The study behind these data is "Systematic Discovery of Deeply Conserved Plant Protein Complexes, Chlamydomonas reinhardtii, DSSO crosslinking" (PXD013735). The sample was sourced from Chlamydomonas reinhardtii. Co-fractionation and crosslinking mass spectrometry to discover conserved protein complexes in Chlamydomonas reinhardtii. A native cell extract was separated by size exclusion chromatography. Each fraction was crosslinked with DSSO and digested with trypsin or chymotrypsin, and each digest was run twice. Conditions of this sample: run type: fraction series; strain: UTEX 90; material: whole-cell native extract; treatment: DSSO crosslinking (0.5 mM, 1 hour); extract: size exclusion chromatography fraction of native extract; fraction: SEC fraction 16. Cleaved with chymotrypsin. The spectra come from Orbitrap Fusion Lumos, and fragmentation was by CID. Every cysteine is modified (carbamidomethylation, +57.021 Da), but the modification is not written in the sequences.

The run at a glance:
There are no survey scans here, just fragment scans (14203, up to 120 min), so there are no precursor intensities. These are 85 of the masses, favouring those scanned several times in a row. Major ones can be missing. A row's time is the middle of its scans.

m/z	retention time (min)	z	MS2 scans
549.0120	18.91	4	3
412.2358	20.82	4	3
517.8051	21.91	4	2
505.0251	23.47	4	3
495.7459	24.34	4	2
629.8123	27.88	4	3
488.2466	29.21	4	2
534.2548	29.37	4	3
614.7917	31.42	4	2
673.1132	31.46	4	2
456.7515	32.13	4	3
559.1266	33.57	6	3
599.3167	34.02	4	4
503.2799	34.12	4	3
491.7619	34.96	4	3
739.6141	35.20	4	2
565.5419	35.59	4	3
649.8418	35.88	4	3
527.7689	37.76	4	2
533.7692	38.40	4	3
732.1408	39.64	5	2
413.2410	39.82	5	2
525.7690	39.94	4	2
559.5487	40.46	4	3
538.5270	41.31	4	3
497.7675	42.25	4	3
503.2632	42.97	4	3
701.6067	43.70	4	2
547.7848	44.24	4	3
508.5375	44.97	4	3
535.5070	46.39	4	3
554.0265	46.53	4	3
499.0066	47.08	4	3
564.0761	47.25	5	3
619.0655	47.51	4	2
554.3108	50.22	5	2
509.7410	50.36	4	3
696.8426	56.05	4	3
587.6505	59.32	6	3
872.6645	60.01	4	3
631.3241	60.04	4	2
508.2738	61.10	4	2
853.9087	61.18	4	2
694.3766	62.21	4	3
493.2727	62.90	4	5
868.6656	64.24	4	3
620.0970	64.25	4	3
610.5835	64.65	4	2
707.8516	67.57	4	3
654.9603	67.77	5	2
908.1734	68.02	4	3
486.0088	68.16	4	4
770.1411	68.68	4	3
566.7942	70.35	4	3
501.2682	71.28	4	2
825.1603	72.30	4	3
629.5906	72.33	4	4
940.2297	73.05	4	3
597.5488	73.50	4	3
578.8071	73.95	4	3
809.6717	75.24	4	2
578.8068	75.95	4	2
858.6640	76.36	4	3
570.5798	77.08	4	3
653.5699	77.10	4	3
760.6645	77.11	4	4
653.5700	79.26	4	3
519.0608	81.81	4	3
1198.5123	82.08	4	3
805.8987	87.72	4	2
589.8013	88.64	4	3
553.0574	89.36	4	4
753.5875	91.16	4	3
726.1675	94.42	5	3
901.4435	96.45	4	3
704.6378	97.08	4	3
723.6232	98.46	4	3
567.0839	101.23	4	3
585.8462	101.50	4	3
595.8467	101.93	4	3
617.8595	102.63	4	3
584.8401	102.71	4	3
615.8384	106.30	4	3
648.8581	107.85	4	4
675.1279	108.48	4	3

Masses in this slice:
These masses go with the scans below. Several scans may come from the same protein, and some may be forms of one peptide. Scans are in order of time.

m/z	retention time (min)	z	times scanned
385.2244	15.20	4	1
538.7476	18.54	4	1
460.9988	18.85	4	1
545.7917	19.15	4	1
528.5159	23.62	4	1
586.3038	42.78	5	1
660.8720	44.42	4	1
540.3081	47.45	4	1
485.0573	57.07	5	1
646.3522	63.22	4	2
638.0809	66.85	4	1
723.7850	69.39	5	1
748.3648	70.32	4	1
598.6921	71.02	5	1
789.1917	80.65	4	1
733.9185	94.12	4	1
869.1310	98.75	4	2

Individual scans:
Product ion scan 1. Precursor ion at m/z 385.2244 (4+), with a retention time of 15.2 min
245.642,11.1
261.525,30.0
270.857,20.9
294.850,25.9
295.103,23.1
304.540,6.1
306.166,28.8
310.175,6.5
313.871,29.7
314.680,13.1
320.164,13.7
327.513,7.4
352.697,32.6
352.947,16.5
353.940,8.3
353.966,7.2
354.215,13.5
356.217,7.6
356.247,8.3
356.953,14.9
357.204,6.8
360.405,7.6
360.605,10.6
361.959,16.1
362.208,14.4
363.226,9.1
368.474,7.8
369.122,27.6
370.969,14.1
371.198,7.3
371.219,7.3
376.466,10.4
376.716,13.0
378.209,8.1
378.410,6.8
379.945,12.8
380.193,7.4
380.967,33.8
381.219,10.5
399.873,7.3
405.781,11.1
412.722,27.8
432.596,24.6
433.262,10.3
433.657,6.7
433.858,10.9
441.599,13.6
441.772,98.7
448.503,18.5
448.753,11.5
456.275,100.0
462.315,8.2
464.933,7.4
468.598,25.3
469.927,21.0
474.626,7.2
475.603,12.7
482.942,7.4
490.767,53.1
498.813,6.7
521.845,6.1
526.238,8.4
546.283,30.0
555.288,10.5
Sequences that fit:
#1 GNASRGLPGARRRGL 35%
Ions assigned: 294.85 -> y8^3+ | 320.16 -> b7-NH3^2+ | 356.22 -> y6-NH3^2+ | 370.97 -> y14^4+ | 371.22 -> y14^4+ isotope | 380.97 -> prec-NH3^4+ | 381.22 -> prec-NH3^4+ isotope | 432.60 -> y12^3+ | 433.26 -> y8-NH3^2+ | 441.77 -> y8^2+ | 456.28 -> y13^3+ | 526.24 -> b6-NH3

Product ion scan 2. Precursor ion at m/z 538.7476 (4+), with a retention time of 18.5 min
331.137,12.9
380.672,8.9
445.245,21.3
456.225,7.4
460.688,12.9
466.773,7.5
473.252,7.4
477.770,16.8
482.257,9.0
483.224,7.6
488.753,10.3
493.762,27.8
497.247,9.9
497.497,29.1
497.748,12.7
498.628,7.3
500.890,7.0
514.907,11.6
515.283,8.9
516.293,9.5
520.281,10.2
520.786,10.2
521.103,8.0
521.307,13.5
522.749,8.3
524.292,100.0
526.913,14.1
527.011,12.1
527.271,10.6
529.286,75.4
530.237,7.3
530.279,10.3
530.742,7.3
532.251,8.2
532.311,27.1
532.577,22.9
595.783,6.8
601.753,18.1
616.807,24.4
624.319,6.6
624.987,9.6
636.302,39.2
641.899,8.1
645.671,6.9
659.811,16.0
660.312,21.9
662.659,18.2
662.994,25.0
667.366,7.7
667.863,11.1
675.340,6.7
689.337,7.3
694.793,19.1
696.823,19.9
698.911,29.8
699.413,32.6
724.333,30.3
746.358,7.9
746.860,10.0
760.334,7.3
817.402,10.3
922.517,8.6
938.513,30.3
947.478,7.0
Sequences that fit:
#1 HAEHGEVCPANWKPGSKTM(ox) 85%
#2 HAEHGEVCPANWKP(ox)GSKTM 5%
Ions assigned (first sequence): 331.14 -> b6^2+ | 380.67 -> b7^2+ | 460.69 -> b8^2+ | 522.75 -> prec-CH4SO^4+ | 601.75 -> b11^2+ | 616.81 -> y11^2+ | 636.30 -> y6 | 694.79 -> b12^2+ | 696.82 -> y12^2+ | 746.36 -> y13^2+ | 746.86 -> y13^2+ isotope | 760.33 -> b7

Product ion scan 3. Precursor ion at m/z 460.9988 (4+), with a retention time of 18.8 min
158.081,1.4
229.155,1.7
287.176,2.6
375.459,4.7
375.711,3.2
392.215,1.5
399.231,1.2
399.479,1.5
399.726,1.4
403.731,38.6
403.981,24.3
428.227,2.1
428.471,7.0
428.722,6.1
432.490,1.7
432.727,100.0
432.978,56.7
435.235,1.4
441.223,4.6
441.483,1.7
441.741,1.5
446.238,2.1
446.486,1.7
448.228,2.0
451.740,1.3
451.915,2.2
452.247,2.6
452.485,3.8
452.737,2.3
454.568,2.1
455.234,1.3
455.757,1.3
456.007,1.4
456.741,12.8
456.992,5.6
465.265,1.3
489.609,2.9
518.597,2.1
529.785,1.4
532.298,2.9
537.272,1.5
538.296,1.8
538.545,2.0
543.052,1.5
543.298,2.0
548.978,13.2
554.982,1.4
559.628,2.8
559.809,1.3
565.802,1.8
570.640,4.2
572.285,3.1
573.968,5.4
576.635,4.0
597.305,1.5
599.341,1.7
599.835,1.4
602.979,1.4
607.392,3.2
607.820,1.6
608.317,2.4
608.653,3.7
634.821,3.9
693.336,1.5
Sequences that fit:
#1 NDQLRREQVERERL 90%
Ions assigned: 287.18 -> y4^2+ | 392.22 -> b6^2+ | 399.23 -> y3-H2O | 403.73 -> y12^4+ | 403.98 -> y12^4+ isotope | 432.49 -> y13^4+ | 448.23 -> b7-NH3^2+ | 456.74 -> b7^2+ | 465.27 -> y7^2+ | 518.60 -> b12^3+ | 529.79 -> y8^2+ | 570.64 -> b13^3+ | 634.82 -> b10^2+

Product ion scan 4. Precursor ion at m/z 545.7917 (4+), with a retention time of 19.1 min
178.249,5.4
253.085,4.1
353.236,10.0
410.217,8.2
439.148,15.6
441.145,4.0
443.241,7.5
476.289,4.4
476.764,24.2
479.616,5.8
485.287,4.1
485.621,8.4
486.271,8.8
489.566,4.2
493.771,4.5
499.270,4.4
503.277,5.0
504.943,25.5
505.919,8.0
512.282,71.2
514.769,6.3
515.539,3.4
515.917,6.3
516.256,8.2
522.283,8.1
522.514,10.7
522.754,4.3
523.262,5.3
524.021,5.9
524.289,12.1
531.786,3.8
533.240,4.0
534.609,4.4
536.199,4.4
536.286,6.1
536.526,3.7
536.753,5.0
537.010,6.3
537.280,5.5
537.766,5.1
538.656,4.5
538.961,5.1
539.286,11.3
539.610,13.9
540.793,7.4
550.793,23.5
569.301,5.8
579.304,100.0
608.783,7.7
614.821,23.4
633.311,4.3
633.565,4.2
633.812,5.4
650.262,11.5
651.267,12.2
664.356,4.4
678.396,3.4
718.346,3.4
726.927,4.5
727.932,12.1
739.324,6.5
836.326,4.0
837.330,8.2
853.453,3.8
Sequences that fit:
#1 ASLRADAPAVAGGGGGGAAAGAGKKAA 90%
Ions assigned: 410.22 -> y17^3+ | 443.24 -> y18^3+ | 476.76 -> b10^2+ | 493.77 -> y13^2+ | 499.27 -> y20^3+ | 503.28 -> b11-H2O^2+ | 512.28 -> b11^2+ | 522.28 -> y14^2+ | 531.79 -> b12-H2O^2+ | 540.79 -> b12^2+ | 550.79 -> y15^2+ | 569.30 -> b13^2+ | 579.30 -> y16^2+ | 614.82 -> y17^2+ | 664.36 -> y18^2+ | 853.45 -> b9

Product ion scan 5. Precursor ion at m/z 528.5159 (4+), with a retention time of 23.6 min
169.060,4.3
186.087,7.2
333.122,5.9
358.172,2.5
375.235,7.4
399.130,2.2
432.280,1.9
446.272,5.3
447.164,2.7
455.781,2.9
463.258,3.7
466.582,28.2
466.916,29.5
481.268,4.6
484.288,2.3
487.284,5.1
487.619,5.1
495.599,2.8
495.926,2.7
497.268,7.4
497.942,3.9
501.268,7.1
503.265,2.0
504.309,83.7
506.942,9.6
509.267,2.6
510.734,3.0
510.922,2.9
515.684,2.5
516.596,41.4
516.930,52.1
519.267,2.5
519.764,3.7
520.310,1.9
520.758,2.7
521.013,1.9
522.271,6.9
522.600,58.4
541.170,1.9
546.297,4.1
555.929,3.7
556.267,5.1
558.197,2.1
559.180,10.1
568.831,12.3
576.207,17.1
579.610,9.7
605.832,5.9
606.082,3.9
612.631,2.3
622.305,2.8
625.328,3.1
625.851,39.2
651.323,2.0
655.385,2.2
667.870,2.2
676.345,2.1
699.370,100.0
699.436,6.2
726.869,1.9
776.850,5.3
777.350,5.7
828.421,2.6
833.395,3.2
Sequences that fit: no reliable match

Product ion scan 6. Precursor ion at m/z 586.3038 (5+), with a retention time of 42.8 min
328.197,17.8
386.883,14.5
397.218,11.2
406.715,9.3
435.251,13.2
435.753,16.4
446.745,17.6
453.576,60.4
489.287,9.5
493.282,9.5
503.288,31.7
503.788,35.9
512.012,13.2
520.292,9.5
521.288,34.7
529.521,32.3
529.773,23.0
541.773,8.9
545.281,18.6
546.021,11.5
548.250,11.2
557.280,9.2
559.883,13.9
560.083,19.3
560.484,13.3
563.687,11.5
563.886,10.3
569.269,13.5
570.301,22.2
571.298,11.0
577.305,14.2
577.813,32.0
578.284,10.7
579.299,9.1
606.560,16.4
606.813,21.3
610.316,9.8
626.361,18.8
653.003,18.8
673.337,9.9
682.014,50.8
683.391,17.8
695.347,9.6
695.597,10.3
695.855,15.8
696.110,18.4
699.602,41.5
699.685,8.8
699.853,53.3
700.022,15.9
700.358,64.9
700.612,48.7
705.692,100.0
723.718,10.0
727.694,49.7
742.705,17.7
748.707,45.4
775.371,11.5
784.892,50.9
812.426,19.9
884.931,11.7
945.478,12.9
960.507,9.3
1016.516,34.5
Sequences that fit:
#1 GAVRGELEASQAGRADAERRARDVSGEL picked at isotope +1 90%
Ions assigned: 386.88 -> y10^3+ | 406.72 -> b8^2+ | 453.58 -> y12^3+ | 570.30 -> b6 | 610.32 -> y17^3+ | 653.00 -> y18^3+ | 682.01 -> y19^3+ | 705.69 -> y20^3+ | 748.71 -> y21^3+ | 784.89 -> b16^2+ | 812.43 -> b8 | 884.93 -> b18^2+

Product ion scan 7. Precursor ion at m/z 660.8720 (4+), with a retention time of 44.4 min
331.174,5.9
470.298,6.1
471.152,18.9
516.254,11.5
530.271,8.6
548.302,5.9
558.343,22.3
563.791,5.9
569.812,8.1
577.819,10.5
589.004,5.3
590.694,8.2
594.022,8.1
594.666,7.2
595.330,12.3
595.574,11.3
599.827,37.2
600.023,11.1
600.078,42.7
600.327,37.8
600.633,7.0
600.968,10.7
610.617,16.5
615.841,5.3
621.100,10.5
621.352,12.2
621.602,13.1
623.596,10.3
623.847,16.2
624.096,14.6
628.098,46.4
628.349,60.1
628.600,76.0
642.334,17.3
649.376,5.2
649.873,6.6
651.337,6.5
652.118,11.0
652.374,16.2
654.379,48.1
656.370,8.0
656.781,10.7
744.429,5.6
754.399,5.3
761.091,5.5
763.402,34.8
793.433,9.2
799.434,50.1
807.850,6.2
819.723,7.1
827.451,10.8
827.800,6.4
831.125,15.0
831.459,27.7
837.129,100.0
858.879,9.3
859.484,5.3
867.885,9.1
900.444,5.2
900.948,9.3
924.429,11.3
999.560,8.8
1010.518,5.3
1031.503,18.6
Sequences that fit:
#1 ELEIKRRNDEIEKKTREIDIL 90%
Ions assigned: 558.34 -> y9^2+ | 577.82 -> b9^2+ | 594.67 -> b14^3+ | 628.35 -> b15^3+ | 642.33 -> b10^2+ | 656.37 -> prec-H2O^4+ | 754.40 -> b12-H2O^2+ | 761.09 -> b18^3+ | 763.40 -> b12^2+ | 799.43 -> b19^3+ | 827.45 -> b13^2+ | 837.13 -> b20^3+ | 859.48 -> y7

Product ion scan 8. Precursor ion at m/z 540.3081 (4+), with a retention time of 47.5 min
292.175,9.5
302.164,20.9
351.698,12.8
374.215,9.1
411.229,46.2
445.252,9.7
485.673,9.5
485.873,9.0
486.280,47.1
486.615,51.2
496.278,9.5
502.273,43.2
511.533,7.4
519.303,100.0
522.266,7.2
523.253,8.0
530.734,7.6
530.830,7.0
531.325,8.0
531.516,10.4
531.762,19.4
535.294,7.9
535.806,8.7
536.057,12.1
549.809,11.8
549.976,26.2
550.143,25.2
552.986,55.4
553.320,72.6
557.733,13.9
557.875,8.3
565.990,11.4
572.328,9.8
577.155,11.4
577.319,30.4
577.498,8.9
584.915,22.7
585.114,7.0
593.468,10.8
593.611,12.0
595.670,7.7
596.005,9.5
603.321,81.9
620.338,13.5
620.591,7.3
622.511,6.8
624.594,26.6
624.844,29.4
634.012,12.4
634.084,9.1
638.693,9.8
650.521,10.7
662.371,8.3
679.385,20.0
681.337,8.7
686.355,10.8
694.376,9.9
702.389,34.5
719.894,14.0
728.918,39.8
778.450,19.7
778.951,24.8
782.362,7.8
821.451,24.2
Sequences that fit:
#1 IKAAHPGLDVIAGNVVTGAQAR 90%
Ions assigned: 302.16 -> y6^2+ | 351.70 -> y7^2+ | 374.22 -> y3 | 445.25 -> y4 | 486.28 -> b15^3+ | 486.62 -> b15^3+ isotope | 502.27 -> y5 | 519.30 -> b16^3+ | 535.81 -> prec-H2O^4+ | 536.06 -> prec-H2O^4+ isotope | 552.99 -> b17^3+ | 553.32 -> b17^3+ isotope | 595.67 -> b19^3+ | 596.01 -> b19^3+ isotope | 603.32 -> y6 | 679.39 -> b14^2+ | 702.39 -> y7 | 728.92 -> b15^2+ | 778.45 -> b16^2+ | 778.95 -> b16^2+ isotope

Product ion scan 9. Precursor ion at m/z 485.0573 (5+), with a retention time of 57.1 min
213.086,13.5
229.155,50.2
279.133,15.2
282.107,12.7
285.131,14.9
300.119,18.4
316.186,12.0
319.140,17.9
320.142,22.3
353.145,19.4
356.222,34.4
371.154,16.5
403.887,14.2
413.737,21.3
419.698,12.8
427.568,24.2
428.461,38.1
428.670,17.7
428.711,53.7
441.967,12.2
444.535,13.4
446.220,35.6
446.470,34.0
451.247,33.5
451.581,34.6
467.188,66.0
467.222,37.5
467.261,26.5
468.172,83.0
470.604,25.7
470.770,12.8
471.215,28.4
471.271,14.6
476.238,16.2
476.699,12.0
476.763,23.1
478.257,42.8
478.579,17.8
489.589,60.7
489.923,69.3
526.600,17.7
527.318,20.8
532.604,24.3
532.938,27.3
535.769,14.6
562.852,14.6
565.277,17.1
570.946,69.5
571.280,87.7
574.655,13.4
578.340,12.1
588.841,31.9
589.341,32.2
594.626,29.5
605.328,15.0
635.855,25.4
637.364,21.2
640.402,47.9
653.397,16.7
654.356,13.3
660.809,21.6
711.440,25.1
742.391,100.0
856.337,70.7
Sequences that fit:
#1 KDILGLADEDAAPVHIEVGRRM(ox) 75%
#2 KDILGLADEDAAPVH(ox)IEVGRRM 5%
Ions assigned (first sequence): 356.22 -> b7^2+ | 403.89 -> y10^3+ | 413.74 -> b8^2+ | 427.57 -> y11^3+ | 451.25 -> y12^3+ | 451.58 -> y12^3+ isotope | 478.26 -> y3 | 489.59 -> y13^3+ | 489.92 -> y13^3+ isotope | 527.32 -> b5 | 532.60 -> y14^3+ | 532.94 -> y14^3+ isotope | 535.77 -> b10^2+ | 570.95 -> y15^3+ | 571.28 -> y15^3+ isotope | 594.63 -> y16^3+ | 605.33 -> y10^2+ | 640.40 -> b6 | 711.44 -> b7

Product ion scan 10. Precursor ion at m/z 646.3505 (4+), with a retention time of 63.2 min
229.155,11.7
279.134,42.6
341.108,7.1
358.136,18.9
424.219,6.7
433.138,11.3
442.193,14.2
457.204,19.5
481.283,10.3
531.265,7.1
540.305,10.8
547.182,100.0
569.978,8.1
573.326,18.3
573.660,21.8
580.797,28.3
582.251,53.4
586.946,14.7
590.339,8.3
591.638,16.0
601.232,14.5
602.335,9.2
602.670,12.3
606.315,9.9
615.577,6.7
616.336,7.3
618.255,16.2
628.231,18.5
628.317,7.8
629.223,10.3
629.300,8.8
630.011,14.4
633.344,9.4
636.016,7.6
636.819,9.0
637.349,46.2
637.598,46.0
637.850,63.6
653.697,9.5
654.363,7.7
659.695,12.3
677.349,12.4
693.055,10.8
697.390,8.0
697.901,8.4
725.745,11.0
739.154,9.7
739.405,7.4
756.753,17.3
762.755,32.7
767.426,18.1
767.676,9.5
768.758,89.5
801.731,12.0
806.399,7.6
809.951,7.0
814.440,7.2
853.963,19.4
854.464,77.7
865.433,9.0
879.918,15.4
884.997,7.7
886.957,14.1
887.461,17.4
Sequences that fit:
#1 GKKSKLGFTVYPSPQVSTAVVEPY 90%
Ions assigned: 279.13 -> y2 | 540.31 -> b15^3+ | 573.33 -> b16^3+ | 573.66 -> b16^3+ isotope | 602.34 -> b17^3+ | 602.67 -> b17^3+ isotope | 606.32 -> y5 | 636.02 -> b18^3+ | 659.70 -> b19^3+ | 677.35 -> y6 | 697.39 -> b13^2+ | 725.75 -> b21^3+ | 768.76 -> b22^3+ | 809.95 -> b15^2+ | 865.43 -> y8

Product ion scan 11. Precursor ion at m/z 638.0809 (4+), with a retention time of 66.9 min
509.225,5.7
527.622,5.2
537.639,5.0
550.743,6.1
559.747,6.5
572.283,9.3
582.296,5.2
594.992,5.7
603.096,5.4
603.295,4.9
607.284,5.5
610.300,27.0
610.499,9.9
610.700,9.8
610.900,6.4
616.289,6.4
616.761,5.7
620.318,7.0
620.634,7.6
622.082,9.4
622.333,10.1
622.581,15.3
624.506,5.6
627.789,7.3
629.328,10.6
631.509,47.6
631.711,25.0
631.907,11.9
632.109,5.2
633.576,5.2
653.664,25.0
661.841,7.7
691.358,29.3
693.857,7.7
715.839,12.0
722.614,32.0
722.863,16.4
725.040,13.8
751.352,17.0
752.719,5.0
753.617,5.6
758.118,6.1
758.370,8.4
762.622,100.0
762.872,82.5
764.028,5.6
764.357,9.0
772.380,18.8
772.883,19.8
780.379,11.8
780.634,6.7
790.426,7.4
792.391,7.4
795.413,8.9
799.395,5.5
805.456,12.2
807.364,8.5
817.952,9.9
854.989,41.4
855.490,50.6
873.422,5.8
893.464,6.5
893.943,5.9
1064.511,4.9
Sequences that fit:
#1 VEAM(ox)RREAAAAEELIEAEKAAKF 90%
Ions assigned: 603.30 -> b5 | 622.08 -> prec-CH4SO^4+ | 622.33 -> prec-CH4SO^4+ isotope | 622.58 -> prec-CH4SO^4+ 2nd isotope | 633.58 -> prec-H2O^4+ | 715.84 -> b13^2+ | 752.72 -> b21^3+ | 772.38 -> b14^2+ | 772.88 -> b14^2+ isotope | 795.41 -> b22^3+ | 893.46 -> y8

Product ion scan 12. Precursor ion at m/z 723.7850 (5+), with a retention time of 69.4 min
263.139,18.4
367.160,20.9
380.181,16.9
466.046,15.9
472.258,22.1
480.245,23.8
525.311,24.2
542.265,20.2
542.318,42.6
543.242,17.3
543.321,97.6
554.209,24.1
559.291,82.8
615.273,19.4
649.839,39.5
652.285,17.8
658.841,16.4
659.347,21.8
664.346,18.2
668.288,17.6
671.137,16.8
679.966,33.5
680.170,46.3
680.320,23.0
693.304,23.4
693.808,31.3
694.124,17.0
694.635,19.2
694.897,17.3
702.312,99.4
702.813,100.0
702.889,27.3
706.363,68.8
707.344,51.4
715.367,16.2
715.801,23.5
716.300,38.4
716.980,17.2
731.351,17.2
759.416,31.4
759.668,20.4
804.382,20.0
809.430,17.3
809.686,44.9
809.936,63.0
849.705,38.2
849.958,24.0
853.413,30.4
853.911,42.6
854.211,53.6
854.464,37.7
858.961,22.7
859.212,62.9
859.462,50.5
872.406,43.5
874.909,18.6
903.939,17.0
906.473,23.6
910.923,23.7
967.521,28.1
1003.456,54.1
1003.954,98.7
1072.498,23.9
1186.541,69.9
Sequences that fit: no reliable match

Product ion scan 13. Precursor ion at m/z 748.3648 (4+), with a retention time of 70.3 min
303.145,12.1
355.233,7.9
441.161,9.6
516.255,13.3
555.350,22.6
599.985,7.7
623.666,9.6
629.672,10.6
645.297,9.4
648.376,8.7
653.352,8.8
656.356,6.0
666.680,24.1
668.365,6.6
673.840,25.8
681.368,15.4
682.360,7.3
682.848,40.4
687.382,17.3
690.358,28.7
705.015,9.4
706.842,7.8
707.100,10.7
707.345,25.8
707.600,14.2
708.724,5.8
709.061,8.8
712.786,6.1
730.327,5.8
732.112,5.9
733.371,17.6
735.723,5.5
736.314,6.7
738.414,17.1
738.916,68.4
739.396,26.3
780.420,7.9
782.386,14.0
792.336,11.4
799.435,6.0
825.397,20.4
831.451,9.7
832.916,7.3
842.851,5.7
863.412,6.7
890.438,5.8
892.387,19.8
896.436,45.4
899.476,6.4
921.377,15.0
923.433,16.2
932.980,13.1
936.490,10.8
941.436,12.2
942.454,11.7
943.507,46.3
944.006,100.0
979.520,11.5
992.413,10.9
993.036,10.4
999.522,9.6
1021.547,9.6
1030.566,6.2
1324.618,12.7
Sequences that fit:
#1 EAQKRETRAALETLAEAEAEM(ox)ENVHF picked at isotope +1 90%
Ions assigned: 303.15 -> y2 | 516.26 -> y4 | 599.99 -> b16^3+ | 623.67 -> b17^3+ | 645.30 -> y5 | 666.68 -> b18^3+ | 690.36 -> b19^3+ | 732.11 -> prec-CH4SO^4+ | 733.37 -> b20^3+ | 782.39 -> b21^3+ | 792.34 -> y6 | 799.44 -> b14^2+ | 825.40 -> b22^3+ | 863.41 -> b23^3+ | 896.44 -> b24^3+ | 899.48 -> b16^2+ | 921.38 -> y7 | 992.41 -> y8 | 999.52 -> b8

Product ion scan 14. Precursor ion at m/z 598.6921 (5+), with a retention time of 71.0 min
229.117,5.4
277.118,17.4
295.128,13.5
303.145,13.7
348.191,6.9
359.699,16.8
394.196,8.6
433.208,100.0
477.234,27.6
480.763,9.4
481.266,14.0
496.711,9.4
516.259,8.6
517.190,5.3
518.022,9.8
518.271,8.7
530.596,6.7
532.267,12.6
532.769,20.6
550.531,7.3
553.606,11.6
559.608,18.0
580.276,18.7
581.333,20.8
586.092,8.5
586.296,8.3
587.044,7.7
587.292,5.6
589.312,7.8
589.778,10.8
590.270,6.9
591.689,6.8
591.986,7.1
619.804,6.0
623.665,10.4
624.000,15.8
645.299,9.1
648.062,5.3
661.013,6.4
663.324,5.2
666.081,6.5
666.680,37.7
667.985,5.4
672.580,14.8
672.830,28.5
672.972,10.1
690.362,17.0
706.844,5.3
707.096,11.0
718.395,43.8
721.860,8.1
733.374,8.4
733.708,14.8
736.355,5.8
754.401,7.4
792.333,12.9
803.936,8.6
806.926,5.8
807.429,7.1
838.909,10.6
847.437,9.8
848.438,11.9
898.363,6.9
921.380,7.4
Sequences that fit:
#1 EAQKRETRAALETLAEAEAEM(ox)ENVHF 90%
Ions assigned: 303.15 -> y2 | 496.71 -> y8^2+ | 516.26 -> y4 | 623.67 -> b17^3+ | 624.00 -> b17^3+ isotope | 645.30 -> y5 | 666.68 -> b18^3+ | 690.36 -> b19^3+ | 733.37 -> b20^3+ | 733.71 -> b20^3+ isotope | 792.33 -> y6 | 921.38 -> y7

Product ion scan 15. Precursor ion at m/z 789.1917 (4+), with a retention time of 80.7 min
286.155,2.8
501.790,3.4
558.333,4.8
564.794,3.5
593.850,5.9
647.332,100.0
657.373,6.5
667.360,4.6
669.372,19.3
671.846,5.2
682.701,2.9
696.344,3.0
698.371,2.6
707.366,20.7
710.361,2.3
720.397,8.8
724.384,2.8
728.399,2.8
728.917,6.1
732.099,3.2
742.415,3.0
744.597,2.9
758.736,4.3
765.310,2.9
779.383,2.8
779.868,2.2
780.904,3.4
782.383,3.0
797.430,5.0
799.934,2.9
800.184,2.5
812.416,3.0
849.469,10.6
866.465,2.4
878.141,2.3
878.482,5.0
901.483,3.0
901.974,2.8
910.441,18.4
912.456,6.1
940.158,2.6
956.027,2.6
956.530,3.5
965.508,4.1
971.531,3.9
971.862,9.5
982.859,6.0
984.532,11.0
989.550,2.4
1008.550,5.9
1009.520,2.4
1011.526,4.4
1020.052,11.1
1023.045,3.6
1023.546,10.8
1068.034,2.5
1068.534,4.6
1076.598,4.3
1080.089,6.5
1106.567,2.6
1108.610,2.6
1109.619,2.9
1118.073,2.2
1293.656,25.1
Compared with scan 8, the neutral mass is about 995.53 Da heavier. Shared peaks include that scan's b15^2+. Moved by the same mass, divided by the ion's charge: that scan's y6^2+ to 799.93 (y16^2+ here), y7^2+ to 849.47 (y17^2+ here).
Sequences that fit:
#1 IKAAHPGLDVIAGNVVTGAQARRLIEAGADGL 90%
Ions assigned: 501.79 -> b10^2+ | 558.33 -> b11^2+ | 593.85 -> b12^2+ | 720.40 -> b15-NH3^2+ | 728.92 -> b15^2+ | 799.93 -> y16^2+ | 849.47 -> y17^2+ | 878.48 -> y27^3+ | 956.03 -> y19^2+ | 956.53 -> y19^2+ isotope | 971.53 -> y30^3+ | 971.86 -> y30^3+ isotope | 984.53 -> y20^2+ | 1020.05 -> y21^2+ | 1076.60 -> y22^2+

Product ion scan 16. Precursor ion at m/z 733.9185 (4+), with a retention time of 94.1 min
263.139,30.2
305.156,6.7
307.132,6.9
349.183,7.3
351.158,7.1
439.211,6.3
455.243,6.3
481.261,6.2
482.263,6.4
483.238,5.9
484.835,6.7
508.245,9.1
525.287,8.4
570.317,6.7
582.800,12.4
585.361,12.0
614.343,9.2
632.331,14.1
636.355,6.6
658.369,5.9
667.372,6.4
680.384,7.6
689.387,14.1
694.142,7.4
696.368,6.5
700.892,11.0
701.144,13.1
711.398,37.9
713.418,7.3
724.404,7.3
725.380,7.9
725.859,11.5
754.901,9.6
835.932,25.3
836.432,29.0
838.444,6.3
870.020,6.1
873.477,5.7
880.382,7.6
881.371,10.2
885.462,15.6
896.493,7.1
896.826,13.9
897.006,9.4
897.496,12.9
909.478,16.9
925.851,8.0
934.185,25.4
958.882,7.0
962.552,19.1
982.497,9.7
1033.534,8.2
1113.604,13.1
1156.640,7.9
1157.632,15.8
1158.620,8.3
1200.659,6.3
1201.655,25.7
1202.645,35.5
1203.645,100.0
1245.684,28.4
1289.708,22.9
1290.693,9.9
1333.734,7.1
Sequences that fit:
#1 RPVVEDAAAVGEELGRAQDKLGRVVALL picked at isotope +1 90%
Ions assigned: 455.24 -> b9^2+ | 484.84 -> y9^2+ | 696.37 -> b6 | 838.44 -> b8 | 896.49 -> b26^3+ | 896.83 -> b26^3+ isotope | 909.48 -> b9 | 925.85 -> y27^3+ | 934.19 -> b27^3+ | 962.55 -> y18^2+ | 982.50 -> b19^2+

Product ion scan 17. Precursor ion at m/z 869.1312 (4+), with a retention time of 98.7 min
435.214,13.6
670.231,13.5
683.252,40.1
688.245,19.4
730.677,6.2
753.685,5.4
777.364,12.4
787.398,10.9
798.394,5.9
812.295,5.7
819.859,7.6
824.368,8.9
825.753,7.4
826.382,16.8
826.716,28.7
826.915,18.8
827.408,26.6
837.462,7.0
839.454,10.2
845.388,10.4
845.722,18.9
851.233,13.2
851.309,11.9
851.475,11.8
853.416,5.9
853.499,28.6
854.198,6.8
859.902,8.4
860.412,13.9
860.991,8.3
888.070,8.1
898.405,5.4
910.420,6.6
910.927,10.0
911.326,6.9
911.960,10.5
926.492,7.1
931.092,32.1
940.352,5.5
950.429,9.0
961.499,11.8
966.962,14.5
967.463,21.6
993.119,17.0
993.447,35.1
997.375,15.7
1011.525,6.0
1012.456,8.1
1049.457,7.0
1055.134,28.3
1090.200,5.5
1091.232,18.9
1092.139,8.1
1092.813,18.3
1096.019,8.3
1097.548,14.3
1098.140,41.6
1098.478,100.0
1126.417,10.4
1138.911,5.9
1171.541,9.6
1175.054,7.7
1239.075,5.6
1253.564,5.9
Sequences that fit:
#1 SEAREDLAALEKDFEEVGAESAEGAGEGEGEEY 90%
Ions assigned: 683.25 -> y6 | 730.68 -> b20^3+ | 812.30 -> y7 | 826.38 -> b23^3+ | 826.72 -> b23^3+ isotope | 845.39 -> b24^3+ | 845.72 -> b24^3+ isotope | 851.31 -> y8-H2O | 888.07 -> b26^3+ | 931.09 -> b27^3+ | 940.35 -> y9 | 966.96 -> b17^2+ | 967.46 -> b17^2+ isotope | 993.12 -> b29^3+ | 993.45 -> b29^3+ isotope | 997.38 -> y10 | 1055.13 -> b31^3+ | 1098.14 -> b32^3+ | 1098.48 -> b32^3+ isotope | 1126.42 -> y11 | 1239.08 -> b23^2+

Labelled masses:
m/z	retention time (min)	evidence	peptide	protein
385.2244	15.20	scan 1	GNASRGLPGARRRGL (only a guess)	Transcription factor 25 (A0A2K3D7J0), if the peptide is right
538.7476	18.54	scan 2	HAEHGEVCPANWKPGSKTM(ox) (site uncertain)	thioredoxin-dependent peroxiredoxin (A0A2K3CRX7)
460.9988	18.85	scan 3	NDQLRREQVERERL	Uncharacterized protein (A0A2K3DPC8)
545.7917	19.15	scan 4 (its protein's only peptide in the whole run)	ASLRADAPAVAGGGGGGAAAGAGKKAA	3-beta hydroxysteroid dehydrogenase/isomerase domain-containing protein (A8J664) (rests on one peptide)
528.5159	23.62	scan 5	unassigned	-
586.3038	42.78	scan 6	GAVRGELEASQAGRADAERRARDVSGEL picked at isotope +1	Uncharacterized protein (A0A2K3DPC8)
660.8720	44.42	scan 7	ELEIKRRNDEIEKKTREIDIL	FAP172
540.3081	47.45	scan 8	IKAAHPGLDVIAGNVVTGAQAR	Inosine-5'-monophosphate dehydrogenase (A8JAP7)
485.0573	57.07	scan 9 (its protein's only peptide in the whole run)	KDILGLADEDAAPVHIEVGRRM(ox) (site uncertain)	Uncharacterized protein (A0A2K3DB95) (rests on one peptide)
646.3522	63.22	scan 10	GKKSKLGFTVYPSPQVSTAVVEPY	TUBA2 (or a close relative)
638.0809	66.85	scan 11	VEAM(ox)RREAAAAEELIEAEKAAKF	Uncharacterized protein (A0A2K3DPC8)
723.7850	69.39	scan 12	unassigned	-
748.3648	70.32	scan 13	EAQKRETRAALETLAEAEAEM(ox)ENVHF picked at isotope +1	FAP172
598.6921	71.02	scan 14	EAQKRETRAALETLAEAEAEM(ox)ENVHF	FAP172
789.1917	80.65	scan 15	IKAAHPGLDVIAGNVVTGAQARRLIEAGADGL	Inosine-5'-monophosphate dehydrogenase (A8JAP7)
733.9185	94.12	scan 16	RPVVEDAAAVGEELGRAQDKLGRVVALL picked at isotope +1	FAP172
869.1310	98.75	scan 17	SEAREDLAALEKDFEEVGAESAEGAGEGEGEEY	TUBA2 (or a close relative)

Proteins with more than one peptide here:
- Scans 3, 6 and 11: 3 peptides of Uncharacterized protein (CHLRE_06g278255v5, A0A2K3DPC8). These scans cover residues 141-154, 369-391 and 689-716 of its 1033 residues.
- Scans 7, 13, 14 and 16: 3 peptides of Flagellar-associated protein 172 (FAP172, A0A0A1GYE8). These scans cover residues 209-234, 457-477 and 851-878 of its 904 residues.
- Scans 8 and 15: 2 peptides of Inosine-5'-monophosphate dehydrogenase (CHLRE_14g614300v5, A8JAP7). These scans cover residues 285-316 of its 507 residues.
- Scans 10 and 17: 2 peptides of Tubulin alpha-2 chain (TUBA2, P09205). These scans cover residues 162-185 and 419-451 of its 451 residues. Each could also come from a close relative.